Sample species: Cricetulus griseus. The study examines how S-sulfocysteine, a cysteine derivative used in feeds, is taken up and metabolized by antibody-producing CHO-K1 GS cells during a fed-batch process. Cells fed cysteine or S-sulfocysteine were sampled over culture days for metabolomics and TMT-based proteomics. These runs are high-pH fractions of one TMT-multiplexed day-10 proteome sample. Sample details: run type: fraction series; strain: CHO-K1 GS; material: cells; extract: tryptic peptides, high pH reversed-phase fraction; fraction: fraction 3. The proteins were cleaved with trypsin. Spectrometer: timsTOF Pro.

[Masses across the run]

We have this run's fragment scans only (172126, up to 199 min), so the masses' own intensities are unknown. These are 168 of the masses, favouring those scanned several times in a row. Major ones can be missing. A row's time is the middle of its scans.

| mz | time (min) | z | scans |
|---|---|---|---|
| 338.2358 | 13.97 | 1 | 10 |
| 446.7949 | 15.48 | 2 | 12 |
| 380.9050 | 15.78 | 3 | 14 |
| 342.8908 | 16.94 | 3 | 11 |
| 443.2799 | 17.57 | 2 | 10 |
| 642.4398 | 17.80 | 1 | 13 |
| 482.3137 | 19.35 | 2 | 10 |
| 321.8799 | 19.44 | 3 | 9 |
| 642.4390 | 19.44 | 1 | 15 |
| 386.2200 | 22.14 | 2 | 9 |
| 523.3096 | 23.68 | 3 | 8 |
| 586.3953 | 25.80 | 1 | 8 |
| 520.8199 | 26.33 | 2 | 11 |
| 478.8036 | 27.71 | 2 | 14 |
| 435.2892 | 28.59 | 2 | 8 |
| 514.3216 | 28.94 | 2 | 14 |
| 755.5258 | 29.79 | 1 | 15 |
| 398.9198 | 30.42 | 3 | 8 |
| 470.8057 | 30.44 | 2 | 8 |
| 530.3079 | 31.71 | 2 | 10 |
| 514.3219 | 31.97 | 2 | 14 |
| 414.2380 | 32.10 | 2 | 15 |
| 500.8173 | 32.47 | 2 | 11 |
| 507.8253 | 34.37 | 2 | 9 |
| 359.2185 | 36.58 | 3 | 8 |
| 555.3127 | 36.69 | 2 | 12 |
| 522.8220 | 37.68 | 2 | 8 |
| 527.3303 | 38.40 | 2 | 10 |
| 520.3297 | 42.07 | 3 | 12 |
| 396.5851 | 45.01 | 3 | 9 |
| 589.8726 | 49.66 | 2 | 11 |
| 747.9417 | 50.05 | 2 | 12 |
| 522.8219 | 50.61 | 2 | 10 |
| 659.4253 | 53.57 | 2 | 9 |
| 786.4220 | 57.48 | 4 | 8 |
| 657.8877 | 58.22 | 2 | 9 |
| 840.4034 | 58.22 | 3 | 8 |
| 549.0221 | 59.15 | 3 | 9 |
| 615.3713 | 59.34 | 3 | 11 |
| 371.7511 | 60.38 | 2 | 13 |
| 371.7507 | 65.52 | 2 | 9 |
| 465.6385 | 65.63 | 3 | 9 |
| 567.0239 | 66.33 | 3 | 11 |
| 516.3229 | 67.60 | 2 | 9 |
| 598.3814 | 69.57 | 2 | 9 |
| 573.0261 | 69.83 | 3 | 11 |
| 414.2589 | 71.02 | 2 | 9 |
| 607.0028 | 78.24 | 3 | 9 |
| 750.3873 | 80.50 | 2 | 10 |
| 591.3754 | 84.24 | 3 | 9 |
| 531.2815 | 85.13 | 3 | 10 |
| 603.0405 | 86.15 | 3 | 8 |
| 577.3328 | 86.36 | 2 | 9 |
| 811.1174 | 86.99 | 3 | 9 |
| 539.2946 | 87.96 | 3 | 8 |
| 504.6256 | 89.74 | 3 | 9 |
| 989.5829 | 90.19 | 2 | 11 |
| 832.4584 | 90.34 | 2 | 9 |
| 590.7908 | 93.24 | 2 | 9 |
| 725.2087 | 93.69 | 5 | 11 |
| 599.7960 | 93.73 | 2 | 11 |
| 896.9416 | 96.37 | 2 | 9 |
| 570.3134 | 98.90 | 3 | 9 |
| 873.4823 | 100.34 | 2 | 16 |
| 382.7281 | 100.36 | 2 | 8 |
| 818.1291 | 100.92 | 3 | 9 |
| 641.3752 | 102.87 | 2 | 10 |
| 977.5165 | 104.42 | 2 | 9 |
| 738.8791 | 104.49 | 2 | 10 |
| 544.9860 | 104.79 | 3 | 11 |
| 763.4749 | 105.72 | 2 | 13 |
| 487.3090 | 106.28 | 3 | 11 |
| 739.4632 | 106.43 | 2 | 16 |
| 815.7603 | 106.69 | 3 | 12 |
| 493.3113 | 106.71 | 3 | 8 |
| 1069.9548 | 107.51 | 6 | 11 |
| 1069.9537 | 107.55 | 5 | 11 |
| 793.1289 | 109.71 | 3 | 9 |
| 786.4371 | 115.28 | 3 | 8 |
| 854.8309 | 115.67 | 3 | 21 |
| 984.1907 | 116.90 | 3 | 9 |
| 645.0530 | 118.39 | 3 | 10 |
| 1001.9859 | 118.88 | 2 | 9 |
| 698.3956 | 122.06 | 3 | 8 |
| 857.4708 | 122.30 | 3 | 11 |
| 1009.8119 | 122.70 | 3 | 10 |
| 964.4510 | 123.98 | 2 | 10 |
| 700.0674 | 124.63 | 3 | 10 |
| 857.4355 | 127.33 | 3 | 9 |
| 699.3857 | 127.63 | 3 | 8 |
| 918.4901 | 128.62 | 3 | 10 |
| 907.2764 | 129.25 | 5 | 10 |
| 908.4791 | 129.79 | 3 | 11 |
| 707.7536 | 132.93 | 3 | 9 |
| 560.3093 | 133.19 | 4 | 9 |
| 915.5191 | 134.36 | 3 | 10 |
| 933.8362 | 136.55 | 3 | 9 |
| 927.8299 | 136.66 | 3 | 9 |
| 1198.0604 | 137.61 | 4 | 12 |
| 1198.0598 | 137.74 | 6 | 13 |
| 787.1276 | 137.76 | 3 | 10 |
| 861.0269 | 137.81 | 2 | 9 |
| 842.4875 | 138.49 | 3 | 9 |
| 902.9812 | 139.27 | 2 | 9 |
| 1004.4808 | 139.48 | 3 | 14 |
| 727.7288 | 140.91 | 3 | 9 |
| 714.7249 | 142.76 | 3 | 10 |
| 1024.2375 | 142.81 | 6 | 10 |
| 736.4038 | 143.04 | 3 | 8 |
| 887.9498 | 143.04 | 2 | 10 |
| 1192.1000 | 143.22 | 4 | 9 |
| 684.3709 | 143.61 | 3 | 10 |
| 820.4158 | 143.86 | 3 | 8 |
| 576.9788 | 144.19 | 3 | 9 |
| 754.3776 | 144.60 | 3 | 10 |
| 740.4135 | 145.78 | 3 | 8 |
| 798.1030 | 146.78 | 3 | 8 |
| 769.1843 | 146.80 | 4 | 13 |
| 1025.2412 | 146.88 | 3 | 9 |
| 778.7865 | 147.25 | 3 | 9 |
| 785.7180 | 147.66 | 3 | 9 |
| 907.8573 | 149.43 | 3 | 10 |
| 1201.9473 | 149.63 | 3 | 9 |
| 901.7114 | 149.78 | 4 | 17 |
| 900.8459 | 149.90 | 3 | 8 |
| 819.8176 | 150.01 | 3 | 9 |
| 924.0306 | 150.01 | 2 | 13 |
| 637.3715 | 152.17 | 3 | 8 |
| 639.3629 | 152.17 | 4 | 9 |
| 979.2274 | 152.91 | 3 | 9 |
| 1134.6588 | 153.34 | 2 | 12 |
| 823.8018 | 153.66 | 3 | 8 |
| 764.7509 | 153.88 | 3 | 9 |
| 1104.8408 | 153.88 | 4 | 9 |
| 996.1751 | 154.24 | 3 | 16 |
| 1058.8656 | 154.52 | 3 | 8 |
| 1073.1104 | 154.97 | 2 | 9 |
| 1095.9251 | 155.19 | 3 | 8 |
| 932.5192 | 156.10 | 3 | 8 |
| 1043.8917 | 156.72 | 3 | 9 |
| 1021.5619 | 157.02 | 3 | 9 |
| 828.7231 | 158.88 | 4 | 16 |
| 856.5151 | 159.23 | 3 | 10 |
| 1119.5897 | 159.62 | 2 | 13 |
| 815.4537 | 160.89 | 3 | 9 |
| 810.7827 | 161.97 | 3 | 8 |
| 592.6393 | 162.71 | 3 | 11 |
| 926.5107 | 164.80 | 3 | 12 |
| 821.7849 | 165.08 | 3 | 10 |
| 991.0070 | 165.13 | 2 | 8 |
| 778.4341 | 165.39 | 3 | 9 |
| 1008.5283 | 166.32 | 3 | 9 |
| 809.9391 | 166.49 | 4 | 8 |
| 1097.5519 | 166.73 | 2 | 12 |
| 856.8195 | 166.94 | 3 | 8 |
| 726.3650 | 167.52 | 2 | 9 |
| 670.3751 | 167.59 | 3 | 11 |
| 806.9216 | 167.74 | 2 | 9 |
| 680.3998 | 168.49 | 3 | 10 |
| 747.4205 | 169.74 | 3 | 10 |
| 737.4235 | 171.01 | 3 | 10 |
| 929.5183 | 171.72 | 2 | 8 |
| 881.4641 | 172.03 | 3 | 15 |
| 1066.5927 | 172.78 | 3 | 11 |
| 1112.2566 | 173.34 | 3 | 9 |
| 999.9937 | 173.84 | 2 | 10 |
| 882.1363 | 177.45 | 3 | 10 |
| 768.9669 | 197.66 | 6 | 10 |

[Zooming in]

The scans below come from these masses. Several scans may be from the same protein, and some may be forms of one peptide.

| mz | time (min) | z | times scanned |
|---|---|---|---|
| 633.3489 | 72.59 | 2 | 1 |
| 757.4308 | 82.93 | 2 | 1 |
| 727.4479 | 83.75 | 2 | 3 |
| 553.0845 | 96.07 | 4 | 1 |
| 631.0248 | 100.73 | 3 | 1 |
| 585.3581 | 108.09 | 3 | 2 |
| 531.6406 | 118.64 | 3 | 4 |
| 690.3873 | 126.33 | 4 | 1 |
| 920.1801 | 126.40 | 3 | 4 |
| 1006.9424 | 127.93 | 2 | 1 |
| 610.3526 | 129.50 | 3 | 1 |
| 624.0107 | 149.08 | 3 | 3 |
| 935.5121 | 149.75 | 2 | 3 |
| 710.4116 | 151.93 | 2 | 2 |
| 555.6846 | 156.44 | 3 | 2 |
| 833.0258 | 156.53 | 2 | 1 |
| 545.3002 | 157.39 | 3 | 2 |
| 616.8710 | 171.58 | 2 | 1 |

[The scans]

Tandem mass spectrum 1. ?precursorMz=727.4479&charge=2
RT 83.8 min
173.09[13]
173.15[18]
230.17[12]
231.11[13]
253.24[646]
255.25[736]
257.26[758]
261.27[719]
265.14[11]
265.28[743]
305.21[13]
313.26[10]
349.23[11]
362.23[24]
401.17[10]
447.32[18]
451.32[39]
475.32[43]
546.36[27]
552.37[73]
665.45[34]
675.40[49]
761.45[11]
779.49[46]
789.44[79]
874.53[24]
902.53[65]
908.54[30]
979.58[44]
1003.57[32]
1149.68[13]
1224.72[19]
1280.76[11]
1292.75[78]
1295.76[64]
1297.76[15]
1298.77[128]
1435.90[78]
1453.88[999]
Putative peptide: [TMTpro]-GIAENITK[TMTpro], probability 90%
Fragment annotation:
173.09[13] (none)
173.15[18] (none)
230.17[12] (none)
231.11[13] (none)
253.24[646] (none)
255.25[736] (none)
257.26[758] (none)
261.27[719] (none)
265.14[11] (none)
265.28[743] (none)
305.21[13] (intact tag)
313.26[10] (none)
349.23[11] (none)
362.23[24] (b1)
401.17[10] (none)
447.32[18] (a2)
451.32[39] (y1)
475.32[43] (b2)
546.36[27] (b3)
552.37[73] (y2)
665.45[34] (y3)
675.40[49] (b4)
761.45[11] (a5)
779.49[46] (y4)
789.44[79] (b5)
874.53[24] (a6)
902.53[65] (b6)
908.54[30] (y5)
979.58[44] (y6)
1003.57[32] (b7)
1149.68[13] (none)
1224.72[19] (none)
1280.76[11] (none)
1292.75[78] (none)
1295.76[64] (none)
1297.76[15] (none)
1298.77[128] (none)
1435.90[78] (none)
1453.88[999] (parent)

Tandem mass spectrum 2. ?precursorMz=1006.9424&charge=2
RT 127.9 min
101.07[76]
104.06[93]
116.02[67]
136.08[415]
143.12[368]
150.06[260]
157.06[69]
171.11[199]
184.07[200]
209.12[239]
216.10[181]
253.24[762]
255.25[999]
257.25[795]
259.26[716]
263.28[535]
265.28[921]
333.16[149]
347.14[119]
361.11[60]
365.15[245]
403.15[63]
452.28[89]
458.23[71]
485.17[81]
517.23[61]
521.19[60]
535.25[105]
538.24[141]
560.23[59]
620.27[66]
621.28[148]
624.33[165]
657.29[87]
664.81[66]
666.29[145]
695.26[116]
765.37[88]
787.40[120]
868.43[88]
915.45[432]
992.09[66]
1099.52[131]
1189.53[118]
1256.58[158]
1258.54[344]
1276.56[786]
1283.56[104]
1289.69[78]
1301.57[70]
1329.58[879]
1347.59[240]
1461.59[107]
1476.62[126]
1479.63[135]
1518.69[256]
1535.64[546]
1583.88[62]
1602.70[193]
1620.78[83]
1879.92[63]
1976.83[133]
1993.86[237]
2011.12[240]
Putative peptide: [TMTpro]-FGDYQC[Carbamidomethyl]NSAMGISQM, probability 99%
Fragment annotation:
101.07[76] (none)
104.06[93] (imm. M)
116.02[67] (none)
136.08[415] (imm. Y)
143.12[368] (none)
150.06[260] (y1)
157.06[69] (none)
171.11[199] (none)
184.07[200] (none)
209.12[239] (none)
216.10[181] (none)
253.24[762] (none)
255.25[999] (none)
257.25[795] (none)
259.26[716] (none)
263.28[535] (none)
265.28[921] (none)
333.16[149] (none)
347.14[119] (y3-H2O)
361.11[60] (none)
365.15[245] (y3)
403.15[63] (none)
452.28[89] (b1)
458.23[71] (none)
485.17[81] (none)
517.23[61] (y5-H2O)
521.19[60] (none)
535.25[105] (y5)
538.24[141] (none)
560.23[59] (none)
620.27[66] (none)
621.28[148] (none)
624.33[165] (b3)
657.29[87] (none)
664.81[66] (none)
666.29[145] (y6)
695.26[116] (none)
765.37[88] (none)
787.40[120] (b4)
868.43[88] (none)
915.45[432] (b5)
992.09[66] (none)
1099.52[131] (none)
1189.53[118] (b7)
1256.58[158] (none)
1258.54[344] (b8-H2O)
1276.56[786] (b8)
1283.56[104] (none)
1289.69[78] (none)
1301.57[70] (none)
1329.58[879] (b9-H2O)
1347.59[240] (b9)
1461.59[107] (b10-NH3)
1476.62[126] (none)
1479.63[135] (none)
1518.69[256] (none)
1535.64[546] (b11)
1583.88[62] (none)
1602.70[193] (none)
1620.78[83] (none)
1879.92[63] (none)
1976.83[133] (none)
1993.86[237] (none)
2011.12[240] (none)

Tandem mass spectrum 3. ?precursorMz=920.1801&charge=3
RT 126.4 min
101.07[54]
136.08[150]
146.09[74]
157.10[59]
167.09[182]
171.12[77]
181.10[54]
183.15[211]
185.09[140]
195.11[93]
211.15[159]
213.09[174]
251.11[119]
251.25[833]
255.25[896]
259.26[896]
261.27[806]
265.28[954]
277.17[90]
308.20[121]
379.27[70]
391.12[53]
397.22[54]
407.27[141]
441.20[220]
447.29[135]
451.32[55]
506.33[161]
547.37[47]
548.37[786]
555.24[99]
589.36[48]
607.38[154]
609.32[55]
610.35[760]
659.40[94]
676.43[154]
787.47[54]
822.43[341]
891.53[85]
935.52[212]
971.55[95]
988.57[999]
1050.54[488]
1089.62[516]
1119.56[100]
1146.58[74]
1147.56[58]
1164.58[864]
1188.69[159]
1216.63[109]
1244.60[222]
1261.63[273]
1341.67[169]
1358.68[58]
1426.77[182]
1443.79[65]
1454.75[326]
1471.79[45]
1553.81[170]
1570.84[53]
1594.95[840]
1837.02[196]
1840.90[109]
Putative peptide: [TMTpro]-AAYPDLDNPPLVVTPSQQPK[TMTpro], probability 99%
Fragment annotation:
101.07[54] (imm. Q)
136.08[150] (imm. Y)
146.09[74] (none)
157.10[59] (none)
167.09[182] (none)
171.12[77] (none)
181.10[54] (none)
183.15[211] (none)
185.09[140] (int. PS)
195.11[93] (int. PP)
211.15[159] (int. PL)
213.09[174] (int. PD)
251.11[119] (none)
251.25[833] (none)
255.25[896] (none)
259.26[896] (none)
261.27[806] (none)
265.28[954] (none)
277.17[90] (none)
308.20[121] (int. PPL)
379.27[70] (none)
391.12[53] (none)
397.22[54] (none)
407.27[141] (int. PPLV)
441.20[220] (int. PDLD)
447.29[135] (b2)
451.32[55] (y1)
506.33[161] (int. PPLVV)
547.37[47] (none)
548.37[786] (y2)
555.24[99] (int. PDLDN)
589.36[48] (none)
607.38[154] (int. PPLVVT)
609.32[55] (none)
610.35[760] (b3)
659.40[94] (y3-NH3)
676.43[154] (y3)
787.47[54] (y4-NH3)
822.43[341] (b5)
891.53[85] (y5)
935.52[212] (b6)
971.55[95] (y6-NH3)
988.57[999] (y6)
1050.54[488] (b7)
1089.62[516] (y7)
1119.56[100] (none)
1146.58[74] (b8-H2O)
1147.56[58] (b8-NH3)
1164.58[864] (b8)
1188.69[159] (y8)
1216.63[109] (none)
1244.60[222] (b9-NH3)
1261.63[273] (b9)
1341.67[169] (b10-NH3)
1358.68[58] (none)
1426.77[182] (none)
1443.79[65] (none)
1454.75[326] (b11-NH3)
1471.79[45] (none)
1553.81[170] (b12-NH3)
1570.84[53] (b12)
1594.95[840] (y12)
1837.02[196] (none)
1840.90[109] (none)

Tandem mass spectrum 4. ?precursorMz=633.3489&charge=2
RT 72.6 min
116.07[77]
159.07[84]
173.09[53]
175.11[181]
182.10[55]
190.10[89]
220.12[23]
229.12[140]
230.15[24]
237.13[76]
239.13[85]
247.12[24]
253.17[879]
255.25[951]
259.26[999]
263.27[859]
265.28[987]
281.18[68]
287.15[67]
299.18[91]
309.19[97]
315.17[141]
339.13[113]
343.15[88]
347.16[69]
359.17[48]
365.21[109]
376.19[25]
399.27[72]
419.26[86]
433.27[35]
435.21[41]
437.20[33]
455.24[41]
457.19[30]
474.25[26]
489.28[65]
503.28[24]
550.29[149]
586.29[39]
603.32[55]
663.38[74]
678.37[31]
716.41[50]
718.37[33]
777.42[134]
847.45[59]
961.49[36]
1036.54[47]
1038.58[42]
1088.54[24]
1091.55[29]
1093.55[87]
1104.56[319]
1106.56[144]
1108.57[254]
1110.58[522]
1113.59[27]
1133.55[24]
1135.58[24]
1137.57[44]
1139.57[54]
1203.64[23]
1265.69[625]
Putative peptide: [TMTpro]-NMININSR, probability 90%
Fragment annotation:
116.07[77] (none)
159.07[84] (none)
173.09[53] (none)
175.11[181] (none)
182.10[55] (none)
190.10[89] (none)
220.12[23] (none)
229.12[140] (none)
230.15[24] (none)
237.13[76] (none)
239.13[85] (none)
247.12[24] (none)
253.17[879] (none)
255.25[951] (none)
259.26[999] (none)
263.27[859] (none)
265.28[987] (none)
281.18[68] (none)
287.15[67] (none)
299.18[91] (none)
309.19[97] (none)
315.17[141] (none)
339.13[113] (none)
343.15[88] (none)
347.16[69] (none)
359.17[48] (y3-NH3)
365.21[109] (none)
376.19[25] (y3)
399.27[72] (none)
419.26[86] (b1)
433.27[35] (none)
435.21[41] (none)
437.20[33] (none)
455.24[41] (none)
457.19[30] (none)
474.25[26] (none)
489.28[65] (y4)
503.28[24] (none)
550.29[149] (b2)
586.29[39] (y5-NH3)
603.32[55] (y5)
663.38[74] (b3)
678.37[31] (none)
716.41[50] (y6)
718.37[33] (none)
777.42[134] (b4)
847.45[59] (y7)
961.49[36] (none)
1036.54[47] (none)
1038.58[42] (none)
1088.54[24] (none)
1091.55[29] (none)
1093.55[87] (none)
1104.56[319] (none)
1106.56[144] (none)
1108.57[254] (none)
1110.58[522] (none)
1113.59[27] (none)
1133.55[24] (none)
1135.58[24] (none)
1137.57[44] (none)
1139.57[54] (none)
1203.64[23] (none)
1265.69[625] (parent)

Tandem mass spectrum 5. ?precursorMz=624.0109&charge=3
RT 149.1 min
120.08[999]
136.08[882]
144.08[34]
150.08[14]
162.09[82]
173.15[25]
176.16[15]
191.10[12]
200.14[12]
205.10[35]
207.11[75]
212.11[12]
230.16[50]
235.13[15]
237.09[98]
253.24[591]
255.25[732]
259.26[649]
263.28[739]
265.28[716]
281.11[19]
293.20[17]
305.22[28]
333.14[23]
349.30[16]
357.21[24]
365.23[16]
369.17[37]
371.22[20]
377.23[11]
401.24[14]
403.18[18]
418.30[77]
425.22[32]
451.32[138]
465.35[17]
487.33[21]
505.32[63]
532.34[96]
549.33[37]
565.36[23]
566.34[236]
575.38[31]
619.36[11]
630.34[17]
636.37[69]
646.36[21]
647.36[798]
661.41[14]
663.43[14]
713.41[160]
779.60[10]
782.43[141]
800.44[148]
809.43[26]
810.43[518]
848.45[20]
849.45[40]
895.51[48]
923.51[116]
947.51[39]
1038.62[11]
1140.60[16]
Putative peptide: [TMTpro]-LNDYIFSFDK[TMTpro], probability 99%
Fragment annotation:
120.08[999] (imm. F)
136.08[882] (imm. Y)
144.08[34] (none)
150.08[14] (none)
162.09[82] (none)
173.15[25] (none)
176.16[15] (none)
191.10[12] (none)
200.14[12] (none)
205.10[35] (none)
207.11[75] (none)
212.11[12] (none)
230.16[50] (none)
235.13[15] (none)
237.09[98] (none)
253.24[591] (none)
255.25[732] (none)
259.26[649] (none)
263.28[739] (none)
265.28[716] (none)
281.11[19] (none)
293.20[17] (none)
305.22[28] (none)
333.14[23] (none)
349.30[16] (none)
357.21[24] (y3(2+))
365.23[16] (none)
369.17[37] (none)
371.22[20] (none)
377.23[11] (none)
401.24[14] (none)
403.18[18] (none)
418.30[77] (b1)
425.22[32] (none)
451.32[138] (y1)
465.35[17] (none)
487.33[21] (none)
505.32[63] (none)
532.34[96] (b2)
549.33[37] (none)
565.36[23] (none)
566.34[236] (y2)
575.38[31] (none)
619.36[11] (none)
630.34[17] (b3-NH3)
636.37[69] (none)
646.36[21] (none)
647.36[798] (b3)
661.41[14] (none)
663.43[14] (none)
713.41[160] (y3)
779.60[10] (none)
782.43[141] (y4-H2O)
800.44[148] (y4)
809.43[26] (none)
810.43[518] (b4)
848.45[20] (none)
849.45[40] (none)
895.51[48] (a5)
923.51[116] (b5)
947.51[39] (y5)
1038.62[11] (none)
1140.60[16] (none)

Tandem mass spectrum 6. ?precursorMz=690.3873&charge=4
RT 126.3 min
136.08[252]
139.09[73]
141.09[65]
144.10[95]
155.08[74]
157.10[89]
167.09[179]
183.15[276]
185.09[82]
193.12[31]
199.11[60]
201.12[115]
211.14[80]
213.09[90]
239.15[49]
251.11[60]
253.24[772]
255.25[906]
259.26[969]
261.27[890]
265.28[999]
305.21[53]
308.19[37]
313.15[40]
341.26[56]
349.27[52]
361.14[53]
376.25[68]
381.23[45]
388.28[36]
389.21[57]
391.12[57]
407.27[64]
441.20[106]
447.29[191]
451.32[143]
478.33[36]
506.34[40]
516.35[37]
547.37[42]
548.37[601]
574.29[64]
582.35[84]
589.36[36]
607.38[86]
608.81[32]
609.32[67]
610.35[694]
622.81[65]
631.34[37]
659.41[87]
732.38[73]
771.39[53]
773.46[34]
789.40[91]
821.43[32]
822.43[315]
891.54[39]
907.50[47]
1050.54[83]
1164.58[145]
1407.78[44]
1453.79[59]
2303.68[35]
Same neutral mass as scan 3, at another charge and at about the same time. The peaks in common include that scan's b2, b3, b5, b7, b8, y1 and y2.
Putative peptide: [TMTpro]-AAYPDLDNPPLVVTPSQQPK[TMTpro], probability 90%
Fragment annotation:
136.08[252] (imm. Y)
139.09[73] (none)
141.09[65] (none)
144.10[95] (none)
155.08[74] (none)
157.10[89] (none)
167.09[179] (none)
183.15[276] (none)
185.09[82] (none)
193.12[31] (none)
199.11[60] (none)
201.12[115] (none)
211.14[80] (none)
213.09[90] (none)
239.15[49] (none)
251.11[60] (none)
253.24[772] (none)
255.25[906] (none)
259.26[969] (none)
261.27[890] (none)
265.28[999] (none)
305.21[53] (intact tag)
308.19[37] (int. PPL)
313.15[40] (int. PSQ)
341.26[56] (none)
349.27[52] (none)
361.14[53] (none)
376.25[68] (b1)
381.23[45] (none)
388.28[36] (none)
389.21[57] (none)
391.12[57] (none)
407.27[64] (int. PPLV)
441.20[106] (int. PDLD)
447.29[191] (b2)
451.32[143] (y1)
478.33[36] (none)
506.34[40] (int. PPLVV)
516.35[37] (none)
547.37[42] (none)
548.37[601] (y2)
574.29[64] (none)
582.35[84] (a3)
589.36[36] (none)
607.38[86] (int. PPLVVT)
608.81[32] (none)
609.32[67] (none)
610.35[694] (b3)
622.81[65] (none)
631.34[37] (none)
659.41[87] (y3-NH3)
732.38[73] (none)
771.39[53] (none)
773.46[34] (none)
789.40[91] (none)
821.43[32] (none)
822.43[315] (b5)
891.54[39] (none)
907.50[47] (none)
1050.54[83] (b7)
1164.58[145] (b8)
1407.78[44] (none)
1453.79[59] (none)
2303.68[35] (none)

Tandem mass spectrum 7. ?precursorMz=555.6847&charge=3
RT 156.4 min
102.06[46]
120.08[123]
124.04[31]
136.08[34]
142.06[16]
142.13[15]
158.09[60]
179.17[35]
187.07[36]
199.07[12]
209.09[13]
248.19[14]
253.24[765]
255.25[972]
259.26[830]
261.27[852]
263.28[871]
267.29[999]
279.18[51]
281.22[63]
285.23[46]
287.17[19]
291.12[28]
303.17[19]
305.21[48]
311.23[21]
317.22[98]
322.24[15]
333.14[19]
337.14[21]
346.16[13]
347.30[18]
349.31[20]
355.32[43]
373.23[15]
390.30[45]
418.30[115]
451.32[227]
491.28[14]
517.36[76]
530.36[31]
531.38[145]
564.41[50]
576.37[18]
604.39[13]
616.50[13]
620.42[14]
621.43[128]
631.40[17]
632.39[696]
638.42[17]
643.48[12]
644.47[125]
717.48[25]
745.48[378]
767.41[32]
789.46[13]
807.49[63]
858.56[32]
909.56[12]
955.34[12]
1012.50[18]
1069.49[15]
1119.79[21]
Putative peptide: [TMTpro]-LVDLLGEGLK[TMTpro], probability 99%
Fragment annotation:
102.06[46] (imm. E)
120.08[123] (none)
124.04[31] (none)
136.08[34] (none)
142.06[16] (none)
142.13[15] (none)
158.09[60] (none)
179.17[35] (none)
187.07[36] (none)
199.07[12] (none)
209.09[13] (none)
248.19[14] (none)
253.24[765] (none)
255.25[972] (none)
259.26[830] (none)
261.27[852] (none)
263.28[871] (none)
267.29[999] (none)
279.18[51] (none)
281.22[63] (none)
285.23[46] (none)
287.17[19] (none)
291.12[28] (none)
303.17[19] (none)
305.21[48] (intact tag)
311.23[21] (none)
317.22[98] (none)
322.24[15] (none)
333.14[19] (none)
337.14[21] (none)
346.16[13] (none)
347.30[18] (none)
349.31[20] (none)
355.32[43] (none)
373.23[15] (none)
390.30[45] (a1)
418.30[115] (b1)
451.32[227] (y1)
491.28[14] (none)
517.36[76] (b2)
530.36[31] (none)
531.38[145] (none)
564.41[50] (y2)
576.37[18] (none)
604.39[13] (a3)
616.50[13] (none)
620.42[14] (none)
621.43[128] (y3)
631.40[17] (none)
632.39[696] (b3)
638.42[17] (none)
643.48[12] (none)
644.47[125] (none)
717.48[25] (a4)
745.48[378] (b4)
767.41[32] (none)
789.46[13] (none)
807.49[63] (y5)
858.56[32] (b5)
909.56[12] (none)
955.34[12] (none)
1012.50[18] (none)
1069.49[15] (none)
1119.79[21] (none)

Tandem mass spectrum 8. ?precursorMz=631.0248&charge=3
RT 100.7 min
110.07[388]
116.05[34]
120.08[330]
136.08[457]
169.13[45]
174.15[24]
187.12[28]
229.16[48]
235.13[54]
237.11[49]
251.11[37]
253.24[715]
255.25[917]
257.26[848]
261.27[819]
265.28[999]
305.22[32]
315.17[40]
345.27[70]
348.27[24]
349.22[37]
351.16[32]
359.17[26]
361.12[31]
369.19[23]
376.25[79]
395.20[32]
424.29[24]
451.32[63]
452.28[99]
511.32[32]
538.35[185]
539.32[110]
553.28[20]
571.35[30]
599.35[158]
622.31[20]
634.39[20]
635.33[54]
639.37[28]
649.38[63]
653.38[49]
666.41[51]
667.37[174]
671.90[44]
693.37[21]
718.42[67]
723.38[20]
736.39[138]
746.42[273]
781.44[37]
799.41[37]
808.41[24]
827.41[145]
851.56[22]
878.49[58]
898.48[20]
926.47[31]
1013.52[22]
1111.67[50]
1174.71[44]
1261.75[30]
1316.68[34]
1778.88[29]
Putative peptide: [TMTpro]-AYQC[Carbamidomethyl]VVSLQSK[TMTpro], probability 99%
Fragment annotation:
110.07[388] (none)
116.05[34] (none)
120.08[330] (none)
136.08[457] (imm. Y)
169.13[45] (none)
174.15[24] (none)
187.12[28] (none)
229.16[48] (none)
235.13[54] (none)
237.11[49] (none)
251.11[37] (none)
253.24[715] (none)
255.25[917] (none)
257.26[848] (none)
261.27[819] (none)
265.28[999] (none)
305.22[32] (none)
315.17[40] (none)
345.27[70] (none)
348.27[24] (none)
349.22[37] (none)
351.16[32] (none)
359.17[26] (none)
361.12[31] (none)
369.19[23] (none)
376.25[79] (b1)
395.20[32] (none)
424.29[24] (none)
451.32[63] (y1)
452.28[99] (none)
511.32[32] (a2)
538.35[185] (y2)
539.32[110] (b2)
553.28[20] (none)
571.35[30] (none)
599.35[158] (none)
622.31[20] (none)
634.39[20] (none)
635.33[54] (none)
639.37[28] (a3)
649.38[63] (y3-NH3)
653.38[49] (none)
666.41[51] (y3)
667.37[174] (b3)
671.90[44] (none)
693.37[21] (none)
718.42[67] (none)
723.38[20] (none)
736.39[138] (none)
746.42[273] (none)
781.44[37] (none)
799.41[37] (a4)
808.41[24] (none)
827.41[145] (b4)
851.56[22] (none)
878.49[58] (none)
898.48[20] (a5)
926.47[31] (b5)
1013.52[22] (none)
1111.67[50] (none)
1174.71[44] (none)
1261.75[30] (none)
1316.68[34] (none)
1778.88[29] (none)
Further peaks fit a co-eluting peptide: [TMTpro]-FFFHEPQDSK[TMTpro] (3+, m/z 630.67): b2 599.35, y3 653.38, b3 746.42, y4 781.44, y5 878.49

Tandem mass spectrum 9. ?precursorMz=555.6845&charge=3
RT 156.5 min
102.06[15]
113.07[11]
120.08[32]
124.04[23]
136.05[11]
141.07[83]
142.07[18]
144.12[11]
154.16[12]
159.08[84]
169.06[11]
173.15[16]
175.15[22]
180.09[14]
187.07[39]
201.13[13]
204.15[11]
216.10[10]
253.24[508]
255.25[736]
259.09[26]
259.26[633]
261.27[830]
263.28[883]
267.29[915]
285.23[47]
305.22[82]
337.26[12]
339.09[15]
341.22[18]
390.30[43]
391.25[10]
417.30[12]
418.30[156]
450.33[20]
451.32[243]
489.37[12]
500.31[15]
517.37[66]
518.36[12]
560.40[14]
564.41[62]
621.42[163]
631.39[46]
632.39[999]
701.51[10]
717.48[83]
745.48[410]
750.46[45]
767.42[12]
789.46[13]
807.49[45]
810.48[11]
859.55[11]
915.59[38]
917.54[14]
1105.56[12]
The same precursor as scan 7 and at about the same time. Shared peaks include scan 7's b1, b2, b3, b4, y1, y2, y3 and y5.
Putative peptide: [TMTpro]-LVDLLGEGLK[TMTpro], probability 99%
Fragment annotation:
102.06[15] (none)
113.07[11] (none)
120.08[32] (none)
124.04[23] (none)
136.05[11] (none)
141.07[83] (none)
142.07[18] (none)
144.12[11] (none)
154.16[12] (none)
159.08[84] (none)
169.06[11] (none)
173.15[16] (none)
175.15[22] (none)
180.09[14] (none)
187.07[39] (none)
201.13[13] (none)
204.15[11] (none)
216.10[10] (none)
253.24[508] (none)
255.25[736] (none)
259.09[26] (none)
259.26[633] (none)
261.27[830] (none)
263.28[883] (none)
267.29[915] (none)
285.23[47] (none)
305.22[82] (none)
337.26[12] (none)
339.09[15] (none)
341.22[18] (none)
390.30[43] (a1)
391.25[10] (none)
417.30[12] (none)
418.30[156] (b1)
450.33[20] (none)
451.32[243] (y1)
489.37[12] (a2)
500.31[15] (none)
517.37[66] (b2)
518.36[12] (none)
560.40[14] (none)
564.41[62] (y2)
621.42[163] (y3)
631.39[46] (none)
632.39[999] (b3)
701.51[10] (none)
717.48[83] (a4)
745.48[410] (b4)
750.46[45] (y4)
767.42[12] (none)
789.46[13] (none)
807.49[45] (y5)
810.48[11] (none)
859.55[11] (none)
915.59[38] (b6)
917.54[14] (none)
1105.56[12] (none)

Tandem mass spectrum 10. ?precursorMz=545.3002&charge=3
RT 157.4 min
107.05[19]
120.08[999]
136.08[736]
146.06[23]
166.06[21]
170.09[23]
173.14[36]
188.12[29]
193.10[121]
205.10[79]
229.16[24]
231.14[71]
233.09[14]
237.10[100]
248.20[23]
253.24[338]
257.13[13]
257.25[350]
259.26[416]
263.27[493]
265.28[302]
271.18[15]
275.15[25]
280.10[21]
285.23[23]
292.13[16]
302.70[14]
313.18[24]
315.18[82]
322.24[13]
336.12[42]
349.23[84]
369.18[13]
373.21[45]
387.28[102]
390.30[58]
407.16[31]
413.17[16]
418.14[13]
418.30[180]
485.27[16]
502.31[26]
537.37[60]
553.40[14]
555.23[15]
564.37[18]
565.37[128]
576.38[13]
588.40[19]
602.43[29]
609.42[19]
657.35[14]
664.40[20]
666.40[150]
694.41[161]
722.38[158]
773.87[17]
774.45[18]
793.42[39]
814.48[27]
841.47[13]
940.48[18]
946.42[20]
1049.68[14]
Putative peptide: [TMTpro]-LFEFAGYDVLR, probability 99%
Fragment annotation:
107.05[19] (none)
120.08[999] (imm. F)
136.08[736] (imm. Y)
146.06[23] (none)
166.06[21] (none)
170.09[23] (none)
173.14[36] (none)
188.12[29] (none)
193.10[121] (none)
205.10[79] (none)
229.16[24] (none)
231.14[71] (none)
233.09[14] (none)
237.10[100] (none)
248.20[23] (none)
253.24[338] (none)
257.13[13] (none)
257.25[350] (none)
259.26[416] (none)
263.27[493] (none)
265.28[302] (none)
271.18[15] (none)
275.15[25] (none)
280.10[21] (none)
285.23[23] (none)
292.13[16] (int. AGY)
302.70[14] (none)
313.18[24] (none)
315.18[82] (none)
322.24[13] (none)
336.12[42] (none)
349.23[84] (none)
369.18[13] (none)
373.21[45] (none)
387.28[102] (y3)
390.30[58] (a1)
407.16[31] (none)
413.17[16] (none)
418.14[13] (none)
418.30[180] (b1)
485.27[16] (y4-NH3)
502.31[26] (none)
537.37[60] (a2)
553.40[14] (none)
555.23[15] (none)
564.37[18] (none)
565.37[128] (b2)
576.38[13] (none)
588.40[19] (none)
602.43[29] (none)
609.42[19] (none)
657.35[14] (none)
664.40[20] (none)
666.40[150] (a3)
694.41[161] (b3)
722.38[158] (y6)
773.87[17] (none)
774.45[18] (none)
793.42[39] (y7)
814.48[27] (none)
841.47[13] (b4)
940.48[18] (y8)
946.42[20] (none)
1049.68[14] (none)

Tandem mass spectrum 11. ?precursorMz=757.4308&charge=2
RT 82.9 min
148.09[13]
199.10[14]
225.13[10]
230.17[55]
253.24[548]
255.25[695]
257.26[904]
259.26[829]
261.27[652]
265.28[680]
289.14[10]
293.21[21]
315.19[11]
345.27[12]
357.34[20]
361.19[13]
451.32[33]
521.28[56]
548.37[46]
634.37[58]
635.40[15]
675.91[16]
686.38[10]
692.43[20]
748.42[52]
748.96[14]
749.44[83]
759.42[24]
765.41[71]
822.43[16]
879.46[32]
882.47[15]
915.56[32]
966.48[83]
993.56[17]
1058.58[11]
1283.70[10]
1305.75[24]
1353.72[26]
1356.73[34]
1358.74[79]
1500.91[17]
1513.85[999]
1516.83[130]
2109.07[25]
Putative peptide: [TMTpro]-TDLMGGSPK[TMTpro], probability 90%
Fragment annotation:
148.09[13] (none)
199.10[14] (none)
225.13[10] (none)
230.17[55] (none)
253.24[548] (none)
255.25[695] (none)
257.26[904] (none)
259.26[829] (none)
261.27[652] (none)
265.28[680] (none)
289.14[10] (none)
293.21[21] (none)
315.19[11] (none)
345.27[12] (none)
357.34[20] (none)
361.19[13] (none)
451.32[33] (y1)
521.28[56] (b2)
548.37[46] (y2)
634.37[58] (b3)
635.40[15] (y3)
675.91[16] (none)
686.38[10] (none)
692.43[20] (y4)
748.42[52] (parent-H2O(2+))
748.96[14] (none)
749.44[83] (y5)
759.42[24] (none)
765.41[71] (b4)
822.43[16] (b5)
879.46[32] (b6)
882.47[15] (none)
915.56[32] (none)
966.48[83] (b7)
993.56[17] (y7)
1058.58[11] (none)
1283.70[10] (none)
1305.75[24] (none)
1353.72[26] (none)
1356.73[34] (none)
1358.74[79] (none)
1500.91[17] (none)
1513.85[999] (parent)
1516.83[130] (none)
2109.07[25] (none)

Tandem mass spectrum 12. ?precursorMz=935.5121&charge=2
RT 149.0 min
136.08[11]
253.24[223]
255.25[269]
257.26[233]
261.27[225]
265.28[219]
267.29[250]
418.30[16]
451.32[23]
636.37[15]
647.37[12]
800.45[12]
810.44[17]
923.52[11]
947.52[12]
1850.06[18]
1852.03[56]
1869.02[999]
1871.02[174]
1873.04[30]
Same neutral mass as scan 5, at another charge and at about the same time. The peaks in common include that scan's b1, b3, b4, b5, y1, y4 and y5.
Putative peptide: [TMTpro]-LNDYIFSFDK[TMTpro], probability 90%
Fragment annotation:
136.08[11] (imm. Y)
253.24[223] (none)
255.25[269] (none)
257.26[233] (none)
261.27[225] (none)
265.28[219] (none)
267.29[250] (none)
418.30[16] (b1)
451.32[23] (y1)
636.37[15] (none)
647.37[12] (b3)
800.45[12] (y4)
810.44[17] (b4)
923.52[11] (b5)
947.52[12] (y5)
1850.06[18] (none)
1852.03[56] (none)
1869.02[999] (none)
1871.02[174] (none)
1873.04[30] (none)

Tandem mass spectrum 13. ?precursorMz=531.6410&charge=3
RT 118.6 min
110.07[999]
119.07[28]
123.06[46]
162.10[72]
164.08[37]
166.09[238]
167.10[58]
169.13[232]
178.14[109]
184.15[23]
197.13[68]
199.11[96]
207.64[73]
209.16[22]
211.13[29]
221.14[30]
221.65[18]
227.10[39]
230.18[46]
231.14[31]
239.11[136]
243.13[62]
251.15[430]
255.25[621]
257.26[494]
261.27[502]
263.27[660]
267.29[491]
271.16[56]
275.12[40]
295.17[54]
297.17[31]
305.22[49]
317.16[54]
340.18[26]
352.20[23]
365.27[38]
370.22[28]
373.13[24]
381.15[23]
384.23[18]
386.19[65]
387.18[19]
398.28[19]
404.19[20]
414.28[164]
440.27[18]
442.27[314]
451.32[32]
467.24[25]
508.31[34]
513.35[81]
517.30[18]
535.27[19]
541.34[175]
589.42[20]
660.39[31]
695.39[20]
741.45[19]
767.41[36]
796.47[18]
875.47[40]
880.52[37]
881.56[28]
Putative peptide: [TMTpro]-HVPELPVIHTF, probability 35% / something else, probability 65%
Fragment annotation:
110.07[999] (imm. H)
119.07[28] (none)
123.06[46] (none)
162.10[72] (none)
164.08[37] (none)
166.09[238] (y1)
167.10[58] (none)
169.13[232] (none)
178.14[109] (none)
184.15[23] (none)
197.13[68] (none)
199.11[96] (none)
207.64[73] (none)
209.16[22] (none)
211.13[29] (none)
221.14[30] (none)
221.65[18] (none)
227.10[39] (none)
230.18[46] (none)
231.14[31] (none)
239.11[136] (none)
243.13[62] (none)
251.15[430] (none)
255.25[621] (none)
257.26[494] (none)
261.27[502] (none)
263.27[660] (none)
267.29[491] (none)
271.16[56] (none)
275.12[40] (none)
295.17[54] (none)
297.17[31] (none)
305.22[49] (none)
317.16[54] (none)
340.18[26] (int. PEL)
352.20[23] (int. IHT)
365.27[38] (none)
370.22[28] (none)
373.13[24] (none)
381.15[23] (none)
384.23[18] (b4(2+))
386.19[65] (none)
387.18[19] (none)
398.28[19] (none)
404.19[20] (y3)
414.28[164] (a1)
440.27[18] (none)
442.27[314] (b1)
451.32[32] (none)
467.24[25] (none)
508.31[34] (none)
513.35[81] (a2)
517.30[18] (none)
535.27[19] (none)
541.34[175] (b2)
589.42[20] (none)
660.39[31] (none)
695.39[20] (y6-H2O)
741.45[19] (none)
767.41[36] (none)
796.47[18] (none)
875.47[40] (none)
880.52[37] (b5)
881.56[28] (none)

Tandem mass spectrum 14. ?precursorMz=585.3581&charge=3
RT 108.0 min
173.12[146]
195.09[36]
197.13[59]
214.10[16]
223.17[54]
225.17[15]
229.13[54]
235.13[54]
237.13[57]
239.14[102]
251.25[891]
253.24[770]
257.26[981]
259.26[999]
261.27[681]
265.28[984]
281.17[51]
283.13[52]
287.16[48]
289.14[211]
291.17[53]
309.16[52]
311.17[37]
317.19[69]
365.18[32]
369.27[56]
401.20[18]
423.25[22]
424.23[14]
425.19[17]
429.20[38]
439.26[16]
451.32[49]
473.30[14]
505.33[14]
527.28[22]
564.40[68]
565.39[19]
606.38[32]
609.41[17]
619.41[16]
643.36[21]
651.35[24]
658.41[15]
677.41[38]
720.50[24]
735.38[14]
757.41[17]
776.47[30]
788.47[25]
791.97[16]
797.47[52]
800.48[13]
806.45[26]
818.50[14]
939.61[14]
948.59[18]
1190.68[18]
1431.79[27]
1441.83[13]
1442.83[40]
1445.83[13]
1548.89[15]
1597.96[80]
Putative peptide: [TMTpro]-SLTAEIDRLK[TMTpro], probability 90%
Fragment annotation:
173.12[146] (none)
195.09[36] (none)
197.13[59] (none)
214.10[16] (none)
223.17[54] (none)
225.17[15] (none)
229.13[54] (none)
235.13[54] (none)
237.13[57] (none)
239.14[102] (none)
251.25[891] (none)
253.24[770] (none)
257.26[981] (none)
259.26[999] (none)
261.27[681] (none)
265.28[984] (none)
281.17[51] (none)
283.13[52] (none)
287.16[48] (none)
289.14[211] (none)
291.17[53] (none)
309.16[52] (none)
311.17[37] (none)
317.19[69] (none)
365.18[32] (none)
369.27[56] (none)
401.20[18] (none)
423.25[22] (none)
424.23[14] (none)
425.19[17] (none)
429.20[38] (none)
439.26[16] (none)
451.32[49] (y1)
473.30[14] (none)
505.33[14] (b2)
527.28[22] (none)
564.40[68] (y2)
565.39[19] (none)
606.38[32] (b3)
609.41[17] (none)
619.41[16] (none)
643.36[21] (b9-H2O(2+))
651.35[24] (none)
658.41[15] (none)
677.41[38] (b4)
720.50[24] (y3)
735.38[14] (none)
757.41[17] (none)
776.47[30] (none)
788.47[25] (none)
791.97[16] (none)
797.47[52] (none)
800.48[13] (none)
806.45[26] (b5)
818.50[14] (y4-NH3)
939.61[14] (none)
948.59[18] (none)
1190.68[18] (b8)
1431.79[27] (none)
1441.83[13] (none)
1442.83[40] (none)
1445.83[13] (none)
1548.89[15] (none)
1597.96[80] (none)

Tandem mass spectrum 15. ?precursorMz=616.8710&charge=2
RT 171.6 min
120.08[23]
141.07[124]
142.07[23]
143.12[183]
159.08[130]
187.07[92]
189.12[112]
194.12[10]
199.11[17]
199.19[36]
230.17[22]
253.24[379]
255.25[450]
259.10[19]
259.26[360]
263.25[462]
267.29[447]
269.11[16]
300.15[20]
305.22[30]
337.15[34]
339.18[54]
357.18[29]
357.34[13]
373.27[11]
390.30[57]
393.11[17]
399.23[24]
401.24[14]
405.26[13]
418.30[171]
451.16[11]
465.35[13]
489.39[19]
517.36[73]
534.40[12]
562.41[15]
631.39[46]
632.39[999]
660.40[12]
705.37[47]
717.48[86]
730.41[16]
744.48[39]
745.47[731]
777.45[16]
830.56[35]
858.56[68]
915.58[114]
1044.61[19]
Relative to scan 9, the neutral mass is about 432.30 Da lighter. The peaks in common include scan 9's b1, b2, b3, b4 and b6. Shifted by that mass: that scan's y3 to 189.12 (y2 here).
Putative peptide: [TMTpro]-LVDLLGEGL, probability 99%
Fragment annotation:
120.08[23] (none)
141.07[124] (none)
142.07[23] (none)
143.12[183] (none)
159.08[130] (none)
187.07[92] (int. GE)
189.12[112] (y2)
194.12[10] (none)
199.11[17] (none)
199.19[36] (none)
230.17[22] (none)
253.24[379] (none)
255.25[450] (none)
259.10[19] (none)
259.26[360] (none)
263.25[462] (none)
267.29[447] (none)
269.11[16] (none)
300.15[20] (y3-H2O)
305.22[30] (none)
337.15[34] (none)
339.18[54] (none)
357.18[29] (y4-H2O)
357.34[13] (none)
373.27[11] (none)
390.30[57] (a1)
393.11[17] (none)
399.23[24] (none)
401.24[14] (none)
405.26[13] (none)
418.30[171] (b1)
451.16[11] (none)
465.35[13] (none)
489.39[19] (none)
517.36[73] (b2)
534.40[12] (none)
562.41[15] (none)
631.39[46] (none)
632.39[999] (b3)
660.40[12] (none)
705.37[47] (none)
717.48[86] (a4)
730.41[16] (none)
744.48[39] (none)
745.47[731] (b4)
777.45[16] (none)
830.56[35] (a5)
858.56[68] (b5)
915.58[114] (b6)
1044.61[19] (b7)

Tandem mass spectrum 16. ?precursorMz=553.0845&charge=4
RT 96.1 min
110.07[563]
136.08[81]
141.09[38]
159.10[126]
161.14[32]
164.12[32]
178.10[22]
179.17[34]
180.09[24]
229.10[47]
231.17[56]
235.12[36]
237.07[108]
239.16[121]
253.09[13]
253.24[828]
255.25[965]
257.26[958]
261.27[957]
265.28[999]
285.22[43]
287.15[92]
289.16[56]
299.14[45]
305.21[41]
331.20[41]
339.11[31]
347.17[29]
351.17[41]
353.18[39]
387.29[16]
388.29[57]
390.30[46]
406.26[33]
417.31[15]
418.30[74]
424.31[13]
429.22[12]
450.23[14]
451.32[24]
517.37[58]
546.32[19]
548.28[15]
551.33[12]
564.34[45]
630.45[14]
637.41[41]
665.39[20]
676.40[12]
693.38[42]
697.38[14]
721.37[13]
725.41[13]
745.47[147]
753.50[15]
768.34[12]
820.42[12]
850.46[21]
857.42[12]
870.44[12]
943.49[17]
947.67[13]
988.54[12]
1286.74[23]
Putative peptide: [TMTpro]-IVLDHEK[TMTpro]EWK[TMTpro], probability 90%
Fragment annotation:
110.07[563] (imm. H)
136.08[81] (none)
141.09[38] (none)
159.10[126] (none)
161.14[32] (none)
164.12[32] (none)
178.10[22] (none)
179.17[34] (none)
180.09[24] (none)
229.10[47] (none)
231.17[56] (none)
235.12[36] (none)
237.07[108] (none)
239.16[121] (none)
253.09[13] (none)
253.24[828] (none)
255.25[965] (none)
257.26[958] (none)
261.27[957] (none)
265.28[999] (none)
285.22[43] (none)
287.15[92] (none)
289.16[56] (none)
299.14[45] (none)
305.21[41] (intact tag)
331.20[41] (none)
339.11[31] (none)
347.17[29] (none)
351.17[41] (none)
353.18[39] (none)
387.29[16] (none)
388.29[57] (none)
390.30[46] (a1)
406.26[33] (none)
417.31[15] (none)
418.30[74] (b1)
424.31[13] (none)
429.22[12] (none)
450.23[14] (none)
451.32[24] (y1)
517.37[58] (b2)
546.32[19] (none)
548.28[15] (none)
551.33[12] (none)
564.34[45] (none)
630.45[14] (b3)
637.41[41] (y2)
665.39[20] (none)
676.40[12] (none)
693.38[42] (none)
697.38[14] (none)
721.37[13] (none)
725.41[13] (none)
745.47[147] (b4)
753.50[15] (none)
768.34[12] (none)
820.42[12] (none)
850.46[21] (none)
857.42[12] (none)
870.44[12] (none)
943.49[17] (none)
947.67[13] (none)
988.54[12] (none)
1286.74[23] (none)

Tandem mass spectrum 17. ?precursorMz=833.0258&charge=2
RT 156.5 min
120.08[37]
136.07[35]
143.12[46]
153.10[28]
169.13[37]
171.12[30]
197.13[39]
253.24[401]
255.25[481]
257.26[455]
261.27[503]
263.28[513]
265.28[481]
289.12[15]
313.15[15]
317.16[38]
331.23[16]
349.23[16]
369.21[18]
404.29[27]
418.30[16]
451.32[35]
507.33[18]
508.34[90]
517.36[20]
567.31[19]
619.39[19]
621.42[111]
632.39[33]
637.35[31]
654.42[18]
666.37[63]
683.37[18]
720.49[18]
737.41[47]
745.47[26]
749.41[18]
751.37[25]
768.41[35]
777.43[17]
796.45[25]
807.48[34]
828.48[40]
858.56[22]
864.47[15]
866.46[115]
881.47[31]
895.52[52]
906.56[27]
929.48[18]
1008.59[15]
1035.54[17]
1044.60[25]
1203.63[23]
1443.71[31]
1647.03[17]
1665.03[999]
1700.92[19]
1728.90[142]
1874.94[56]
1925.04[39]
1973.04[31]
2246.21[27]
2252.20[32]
Same neutral mass as scan 7, at another charge and at about the same time. The peaks in common include that scan's b1, b2, b3, b4, b5, y1, y3 and y5.
Putative peptide: [TMTpro]-LVDLLGEGLK[TMTpro], probability 90%
Fragment annotation:
120.08[37] (none)
136.07[35] (none)
143.12[46] (none)
153.10[28] (none)
169.13[37] (none)
171.12[30] (none)
197.13[39] (none)
253.24[401] (none)
255.25[481] (none)
257.26[455] (none)
261.27[503] (none)
263.28[513] (none)
265.28[481] (none)
289.12[15] (none)
313.15[15] (none)
317.16[38] (none)
331.23[16] (none)
349.23[16] (none)
369.21[18] (none)
404.29[27] (none)
418.30[16] (b1)
451.32[35] (y1)
507.33[18] (none)
508.34[90] (none)
517.36[20] (b2)
567.31[19] (none)
619.39[19] (none)
621.42[111] (y3)
632.39[33] (b3)
637.35[31] (none)
654.42[18] (none)
666.37[63] (none)
683.37[18] (none)
720.49[18] (none)
737.41[47] (none)
745.47[26] (b4)
749.41[18] (none)
751.37[25] (none)
768.41[35] (none)
777.43[17] (none)
796.45[25] (none)
807.48[34] (y5)
828.48[40] (none)
858.56[22] (b5)
864.47[15] (none)
866.46[115] (none)
881.47[31] (none)
895.52[52] (none)
906.56[27] (none)
929.48[18] (none)
1008.59[15] (none)
1035.54[17] (none)
1044.60[25] (none)
1203.63[23] (none)
1443.71[31] (none)
1647.03[17] (none)
1665.03[999] (parent)
1700.92[19] (none)
1728.90[142] (none)
1874.94[56] (none)
1925.04[39] (none)
1973.04[31] (none)
2246.21[27] (none)
2252.20[32] (none)

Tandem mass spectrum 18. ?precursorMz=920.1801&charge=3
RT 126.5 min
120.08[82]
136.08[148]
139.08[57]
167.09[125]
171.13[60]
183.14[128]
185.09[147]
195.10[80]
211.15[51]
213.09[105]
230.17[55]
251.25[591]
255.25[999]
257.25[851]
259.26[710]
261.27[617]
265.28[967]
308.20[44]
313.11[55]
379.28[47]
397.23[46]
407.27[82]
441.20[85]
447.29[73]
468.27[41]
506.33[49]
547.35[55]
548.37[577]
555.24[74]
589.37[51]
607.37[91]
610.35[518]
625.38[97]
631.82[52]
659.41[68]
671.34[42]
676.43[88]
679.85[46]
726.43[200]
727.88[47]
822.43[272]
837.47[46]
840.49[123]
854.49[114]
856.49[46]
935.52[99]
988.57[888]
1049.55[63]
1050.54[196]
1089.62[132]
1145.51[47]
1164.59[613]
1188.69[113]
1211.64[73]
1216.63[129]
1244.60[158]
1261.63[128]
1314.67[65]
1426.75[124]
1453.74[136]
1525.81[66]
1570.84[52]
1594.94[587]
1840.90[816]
Same precursor as scan 3 and at about the same time. Shared peaks include scan 3's b9, b12, y2, y3, y6, y7, y8 and y12.
Putative peptide: [TMTpro]-AAYPDLDNPPLVVTPSQQPK[TMTpro], probability 99%
Fragment annotation:
120.08[82] (none)
136.08[148] (imm. Y)
139.08[57] (none)
167.09[125] (none)
171.13[60] (none)
183.14[128] (none)
185.09[147] (none)
195.10[80] (none)
211.15[51] (none)
213.09[105] (none)
230.17[55] (none)
251.25[591] (none)
255.25[999] (none)
257.25[851] (none)
259.26[710] (none)
261.27[617] (none)
265.28[967] (none)
308.20[44] (int. PPL)
313.11[55] (none)
379.28[47] (none)
397.23[46] (none)
407.27[82] (int. PPLV)
441.20[85] (int. PDLD)
447.29[73] (b2)
468.27[41] (none)
506.33[49] (int. PPLVV)
547.35[55] (none)
548.37[577] (y2)
555.24[74] (int. PDLDN)
589.37[51] (none)
607.37[91] (none)
610.35[518] (b3)
625.38[97] (none)
631.82[52] (none)
659.41[68] (y3-NH3)
671.34[42] (none)
676.43[88] (y3)
679.85[46] (none)
726.43[200] (none)
727.88[47] (none)
822.43[272] (b5)
837.47[46] (none)
840.49[123] (none)
854.49[114] (none)
856.49[46] (none)
935.52[99] (b6)
988.57[888] (y6)
1049.55[63] (none)
1050.54[196] (b7)
1089.62[132] (y7)
1145.51[47] (none)
1164.59[613] (b8)
1188.69[113] (y8)
1211.64[73] (none)
1216.63[129] (none)
1244.60[158] (b9-NH3)
1261.63[128] (b9)
1314.67[65] (none)
1426.75[124] (none)
1453.74[136] (b11-H2O)
1525.81[66] (none)
1570.84[52] (b12)
1594.94[587] (y12)
1840.90[816] (none)

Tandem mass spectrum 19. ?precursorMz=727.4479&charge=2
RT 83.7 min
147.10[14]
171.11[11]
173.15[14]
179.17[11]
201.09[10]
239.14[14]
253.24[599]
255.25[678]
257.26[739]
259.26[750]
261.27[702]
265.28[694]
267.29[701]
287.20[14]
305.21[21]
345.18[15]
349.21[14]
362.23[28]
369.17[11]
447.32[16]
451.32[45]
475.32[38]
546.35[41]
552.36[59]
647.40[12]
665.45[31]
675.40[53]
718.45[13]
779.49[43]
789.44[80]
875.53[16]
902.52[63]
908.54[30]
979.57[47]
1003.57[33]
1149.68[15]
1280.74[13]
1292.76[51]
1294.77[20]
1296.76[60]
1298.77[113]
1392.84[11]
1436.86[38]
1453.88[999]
The same precursor as scan 1 and at about the same time. Recurring here: that scan's b6, b7, y1, y2, y3, y4, y5 and y6.
Putative peptide: [TMTpro]-GIAENITK[TMTpro], probability 90%
Fragment annotation:
147.10[14] (none)
171.11[11] (none)
173.15[14] (none)
179.17[11] (none)
201.09[10] (none)
239.14[14] (none)
253.24[599] (none)
255.25[678] (none)
257.26[739] (none)
259.26[750] (none)
261.27[702] (none)
265.28[694] (none)
267.29[701] (none)
287.20[14] (none)
305.21[21] (intact tag)
345.18[15] (none)
349.21[14] (none)
362.23[28] (b1)
369.17[11] (none)
447.32[16] (a2)
451.32[45] (y1)
475.32[38] (b2)
546.35[41] (b3)
552.36[59] (y2)
647.40[12] (a4)
665.45[31] (y3)
675.40[53] (b4)
718.45[13] (parent-H2O(2+))
779.49[43] (y4)
789.44[80] (b5)
875.53[16] (none)
902.52[63] (b6)
908.54[30] (y5)
979.57[47] (y6)
1003.57[33] (b7)
1149.68[15] (none)
1280.74[13] (none)
1292.76[51] (none)
1294.77[20] (none)
1296.76[60] (none)
1298.77[113] (none)
1392.84[11] (none)
1436.86[38] (none)
1453.88[999] (parent)

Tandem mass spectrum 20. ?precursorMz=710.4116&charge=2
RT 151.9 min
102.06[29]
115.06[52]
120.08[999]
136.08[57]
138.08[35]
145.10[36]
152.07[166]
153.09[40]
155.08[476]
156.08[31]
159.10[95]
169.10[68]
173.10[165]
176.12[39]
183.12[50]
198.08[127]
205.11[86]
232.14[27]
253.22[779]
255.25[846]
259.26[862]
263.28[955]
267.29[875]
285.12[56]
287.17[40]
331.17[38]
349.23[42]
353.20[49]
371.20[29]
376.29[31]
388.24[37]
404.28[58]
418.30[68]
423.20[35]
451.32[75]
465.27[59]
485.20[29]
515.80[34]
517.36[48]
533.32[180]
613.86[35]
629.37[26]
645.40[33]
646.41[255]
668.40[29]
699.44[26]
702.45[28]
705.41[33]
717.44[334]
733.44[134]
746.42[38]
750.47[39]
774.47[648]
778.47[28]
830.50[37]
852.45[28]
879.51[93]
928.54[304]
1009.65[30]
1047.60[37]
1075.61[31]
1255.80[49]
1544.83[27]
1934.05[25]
Putative peptide: [TMTpro]-VEIAGPGFINV, probability 99%
Fragment annotation:
102.06[29] (none)
115.06[52] (none)
120.08[999] (imm. F)
136.08[57] (none)
138.08[35] (none)
145.10[36] (none)
152.07[166] (none)
153.09[40] (none)
155.08[476] (none)
156.08[31] (none)
159.10[95] (none)
169.10[68] (none)
173.10[165] (none)
176.12[39] (none)
183.12[50] (none)
198.08[127] (none)
205.11[86] (none)
232.14[27] (none)
253.22[779] (none)
255.25[846] (none)
259.26[862] (none)
263.28[955] (none)
267.29[875] (none)
285.12[56] (none)
287.17[40] (none)
331.17[38] (none)
349.23[42] (none)
353.20[49] (none)
371.20[29] (none)
376.29[31] (a1)
388.24[37] (none)
404.28[58] (b1)
418.30[68] (none)
423.20[35] (none)
451.32[75] (none)
465.27[59] (none)
485.20[29] (none)
515.80[34] (none)
517.36[48] (none)
533.32[180] (b2)
613.86[35] (none)
629.37[26] (none)
645.40[33] (none)
646.41[255] (b3)
668.40[29] (none)
699.44[26] (b4-H2O)
702.45[28] (none)
705.41[33] (none)
717.44[334] (b4)
733.44[134] (none)
746.42[38] (none)
750.47[39] (none)
774.47[648] (b5)
778.47[28] (none)
830.50[37] (none)
852.45[28] (none)
879.51[93] (none)
928.54[304] (b7)
1009.65[30] (none)
1047.60[37] (none)
1075.61[31] (b8)
1255.80[49] (none)
1544.83[27] (none)
1934.05[25] (none)

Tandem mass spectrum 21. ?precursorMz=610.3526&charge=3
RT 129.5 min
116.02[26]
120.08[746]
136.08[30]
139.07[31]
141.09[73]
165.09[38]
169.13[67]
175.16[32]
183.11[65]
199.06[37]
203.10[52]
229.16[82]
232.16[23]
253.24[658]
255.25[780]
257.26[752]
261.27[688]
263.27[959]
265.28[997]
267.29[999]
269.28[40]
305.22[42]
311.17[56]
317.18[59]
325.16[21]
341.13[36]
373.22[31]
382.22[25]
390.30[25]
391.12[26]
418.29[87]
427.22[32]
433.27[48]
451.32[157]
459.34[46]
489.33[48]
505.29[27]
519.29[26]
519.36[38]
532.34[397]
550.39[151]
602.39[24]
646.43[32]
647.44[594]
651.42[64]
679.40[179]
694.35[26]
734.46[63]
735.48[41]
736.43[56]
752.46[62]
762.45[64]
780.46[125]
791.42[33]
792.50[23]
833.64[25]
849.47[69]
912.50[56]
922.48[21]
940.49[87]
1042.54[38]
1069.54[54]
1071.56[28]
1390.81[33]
Putative peptide: [TMTpro]-LNFTC[Carbamidomethyl]EIPVK[TMTpro], probability 99%
Fragment annotation:
116.02[26] (none)
120.08[746] (imm. F)
136.08[30] (none)
139.07[31] (none)
141.09[73] (none)
165.09[38] (none)
169.13[67] (none)
175.16[32] (none)
183.11[65] (none)
199.06[37] (none)
203.10[52] (none)
229.16[82] (none)
232.16[23] (none)
253.24[658] (none)
255.25[780] (none)
257.26[752] (none)
261.27[688] (none)
263.27[959] (none)
265.28[997] (none)
267.29[999] (none)
269.28[40] (none)
305.22[42] (none)
311.17[56] (none)
317.18[59] (none)
325.16[21] (none)
341.13[36] (none)
373.22[31] (none)
382.22[25] (none)
390.30[25] (a1)
391.12[26] (int. TC[Carbamidomethyl]E)
418.29[87] (b1)
427.22[32] (none)
433.27[48] (none)
451.32[157] (y1)
459.34[46] (none)
489.33[48] (none)
505.29[27] (none)
519.29[26] (none)
519.36[38] (none)
532.34[397] (b2)
550.39[151] (y2)
602.39[24] (none)
646.43[32] (none)
647.44[594] (y3)
651.42[64] (a3)
679.40[179] (b3)
694.35[26] (none)
734.46[63] (none)
735.48[41] (none)
736.43[56] (none)
752.46[62] (a4)
762.45[64] (b4-H2O)
780.46[125] (b4)
791.42[33] (none)
792.50[23] (none)
833.64[25] (none)
849.47[69] (none)
912.50[56] (a5)
922.48[21] (b5-H2O)
940.49[87] (b5)
1042.54[38] (none)
1069.54[54] (b6)
1071.56[28] (none)
1390.81[33] (none)

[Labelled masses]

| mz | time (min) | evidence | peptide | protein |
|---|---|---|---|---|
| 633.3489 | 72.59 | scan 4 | [TMTpro]-NMININSR | RARS1 |
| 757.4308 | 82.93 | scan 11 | [TMTpro]-TDLMGGSPK[TMTpro] | Slc16a1 |
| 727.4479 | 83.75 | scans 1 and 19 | [TMTpro]-GIAENITK[TMTpro] | RARS1 |
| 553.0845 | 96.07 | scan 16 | [TMTpro]-IVLDHEK[TMTpro]EWK[TMTpro] | RARS1 |
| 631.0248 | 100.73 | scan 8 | [TMTpro]-AYQC[Carbamidomethyl]VVSLQSK[TMTpro] | RARS1 |
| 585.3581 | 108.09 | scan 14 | [TMTpro]-SLTAEIDRLK[TMTpro] | RARS1 |
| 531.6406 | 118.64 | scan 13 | [TMTpro]-HVPELPVIHTF (only a guess) | Lipid droplet-associated hydrolase (G3HDI7), if the peptide is right |
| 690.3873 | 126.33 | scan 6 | [TMTpro]-AAYPDLDNPPLVVTPSQQPK[TMTpro] | RARS1 |
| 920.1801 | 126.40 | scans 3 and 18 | [TMTpro]-AAYPDLDNPPLVVTPSQQPK[TMTpro] | RARS1 |
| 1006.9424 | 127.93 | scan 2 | [TMTpro]-FGDYQC[Carbamidomethyl]NSAMGISQM | RARS1 |
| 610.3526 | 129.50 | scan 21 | [TMTpro]-LNFTC[Carbamidomethyl]EIPVK[TMTpro] | Lipid droplet-associated hydrolase (G3HDI7) |
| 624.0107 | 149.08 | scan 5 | [TMTpro]-LNDYIFSFDK[TMTpro] | RARS1 |
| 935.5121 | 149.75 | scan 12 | [TMTpro]-LNDYIFSFDK[TMTpro] | RARS1 |
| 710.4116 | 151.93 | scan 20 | [TMTpro]-VEIAGPGFINV | RARS1 |
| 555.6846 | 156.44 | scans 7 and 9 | [TMTpro]-LVDLLGEGLK[TMTpro] | RARS1 |
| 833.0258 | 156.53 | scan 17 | [TMTpro]-LVDLLGEGLK[TMTpro] | RARS1 |
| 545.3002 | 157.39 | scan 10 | [TMTpro]-LFEFAGYDVLR | RARS1 |
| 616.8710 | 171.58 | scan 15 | [TMTpro]-LVDLLGEGL | RARS1 |

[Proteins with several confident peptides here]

- Scans 1, 2, 3, 4, 5, 6, 7, 8, 9, 10, 12, 14, 15, 16, 17, 18, 19 and 20: 12 peptides of Arginine--tRNA ligase, cytoplasmic (RARS1, P37880). These scans cover residues 21-30, 73-80, 91-125, 137-144, 155-165, 225-235, 291-301, 463-472, 514-523 and 565-574 of its 661 residues.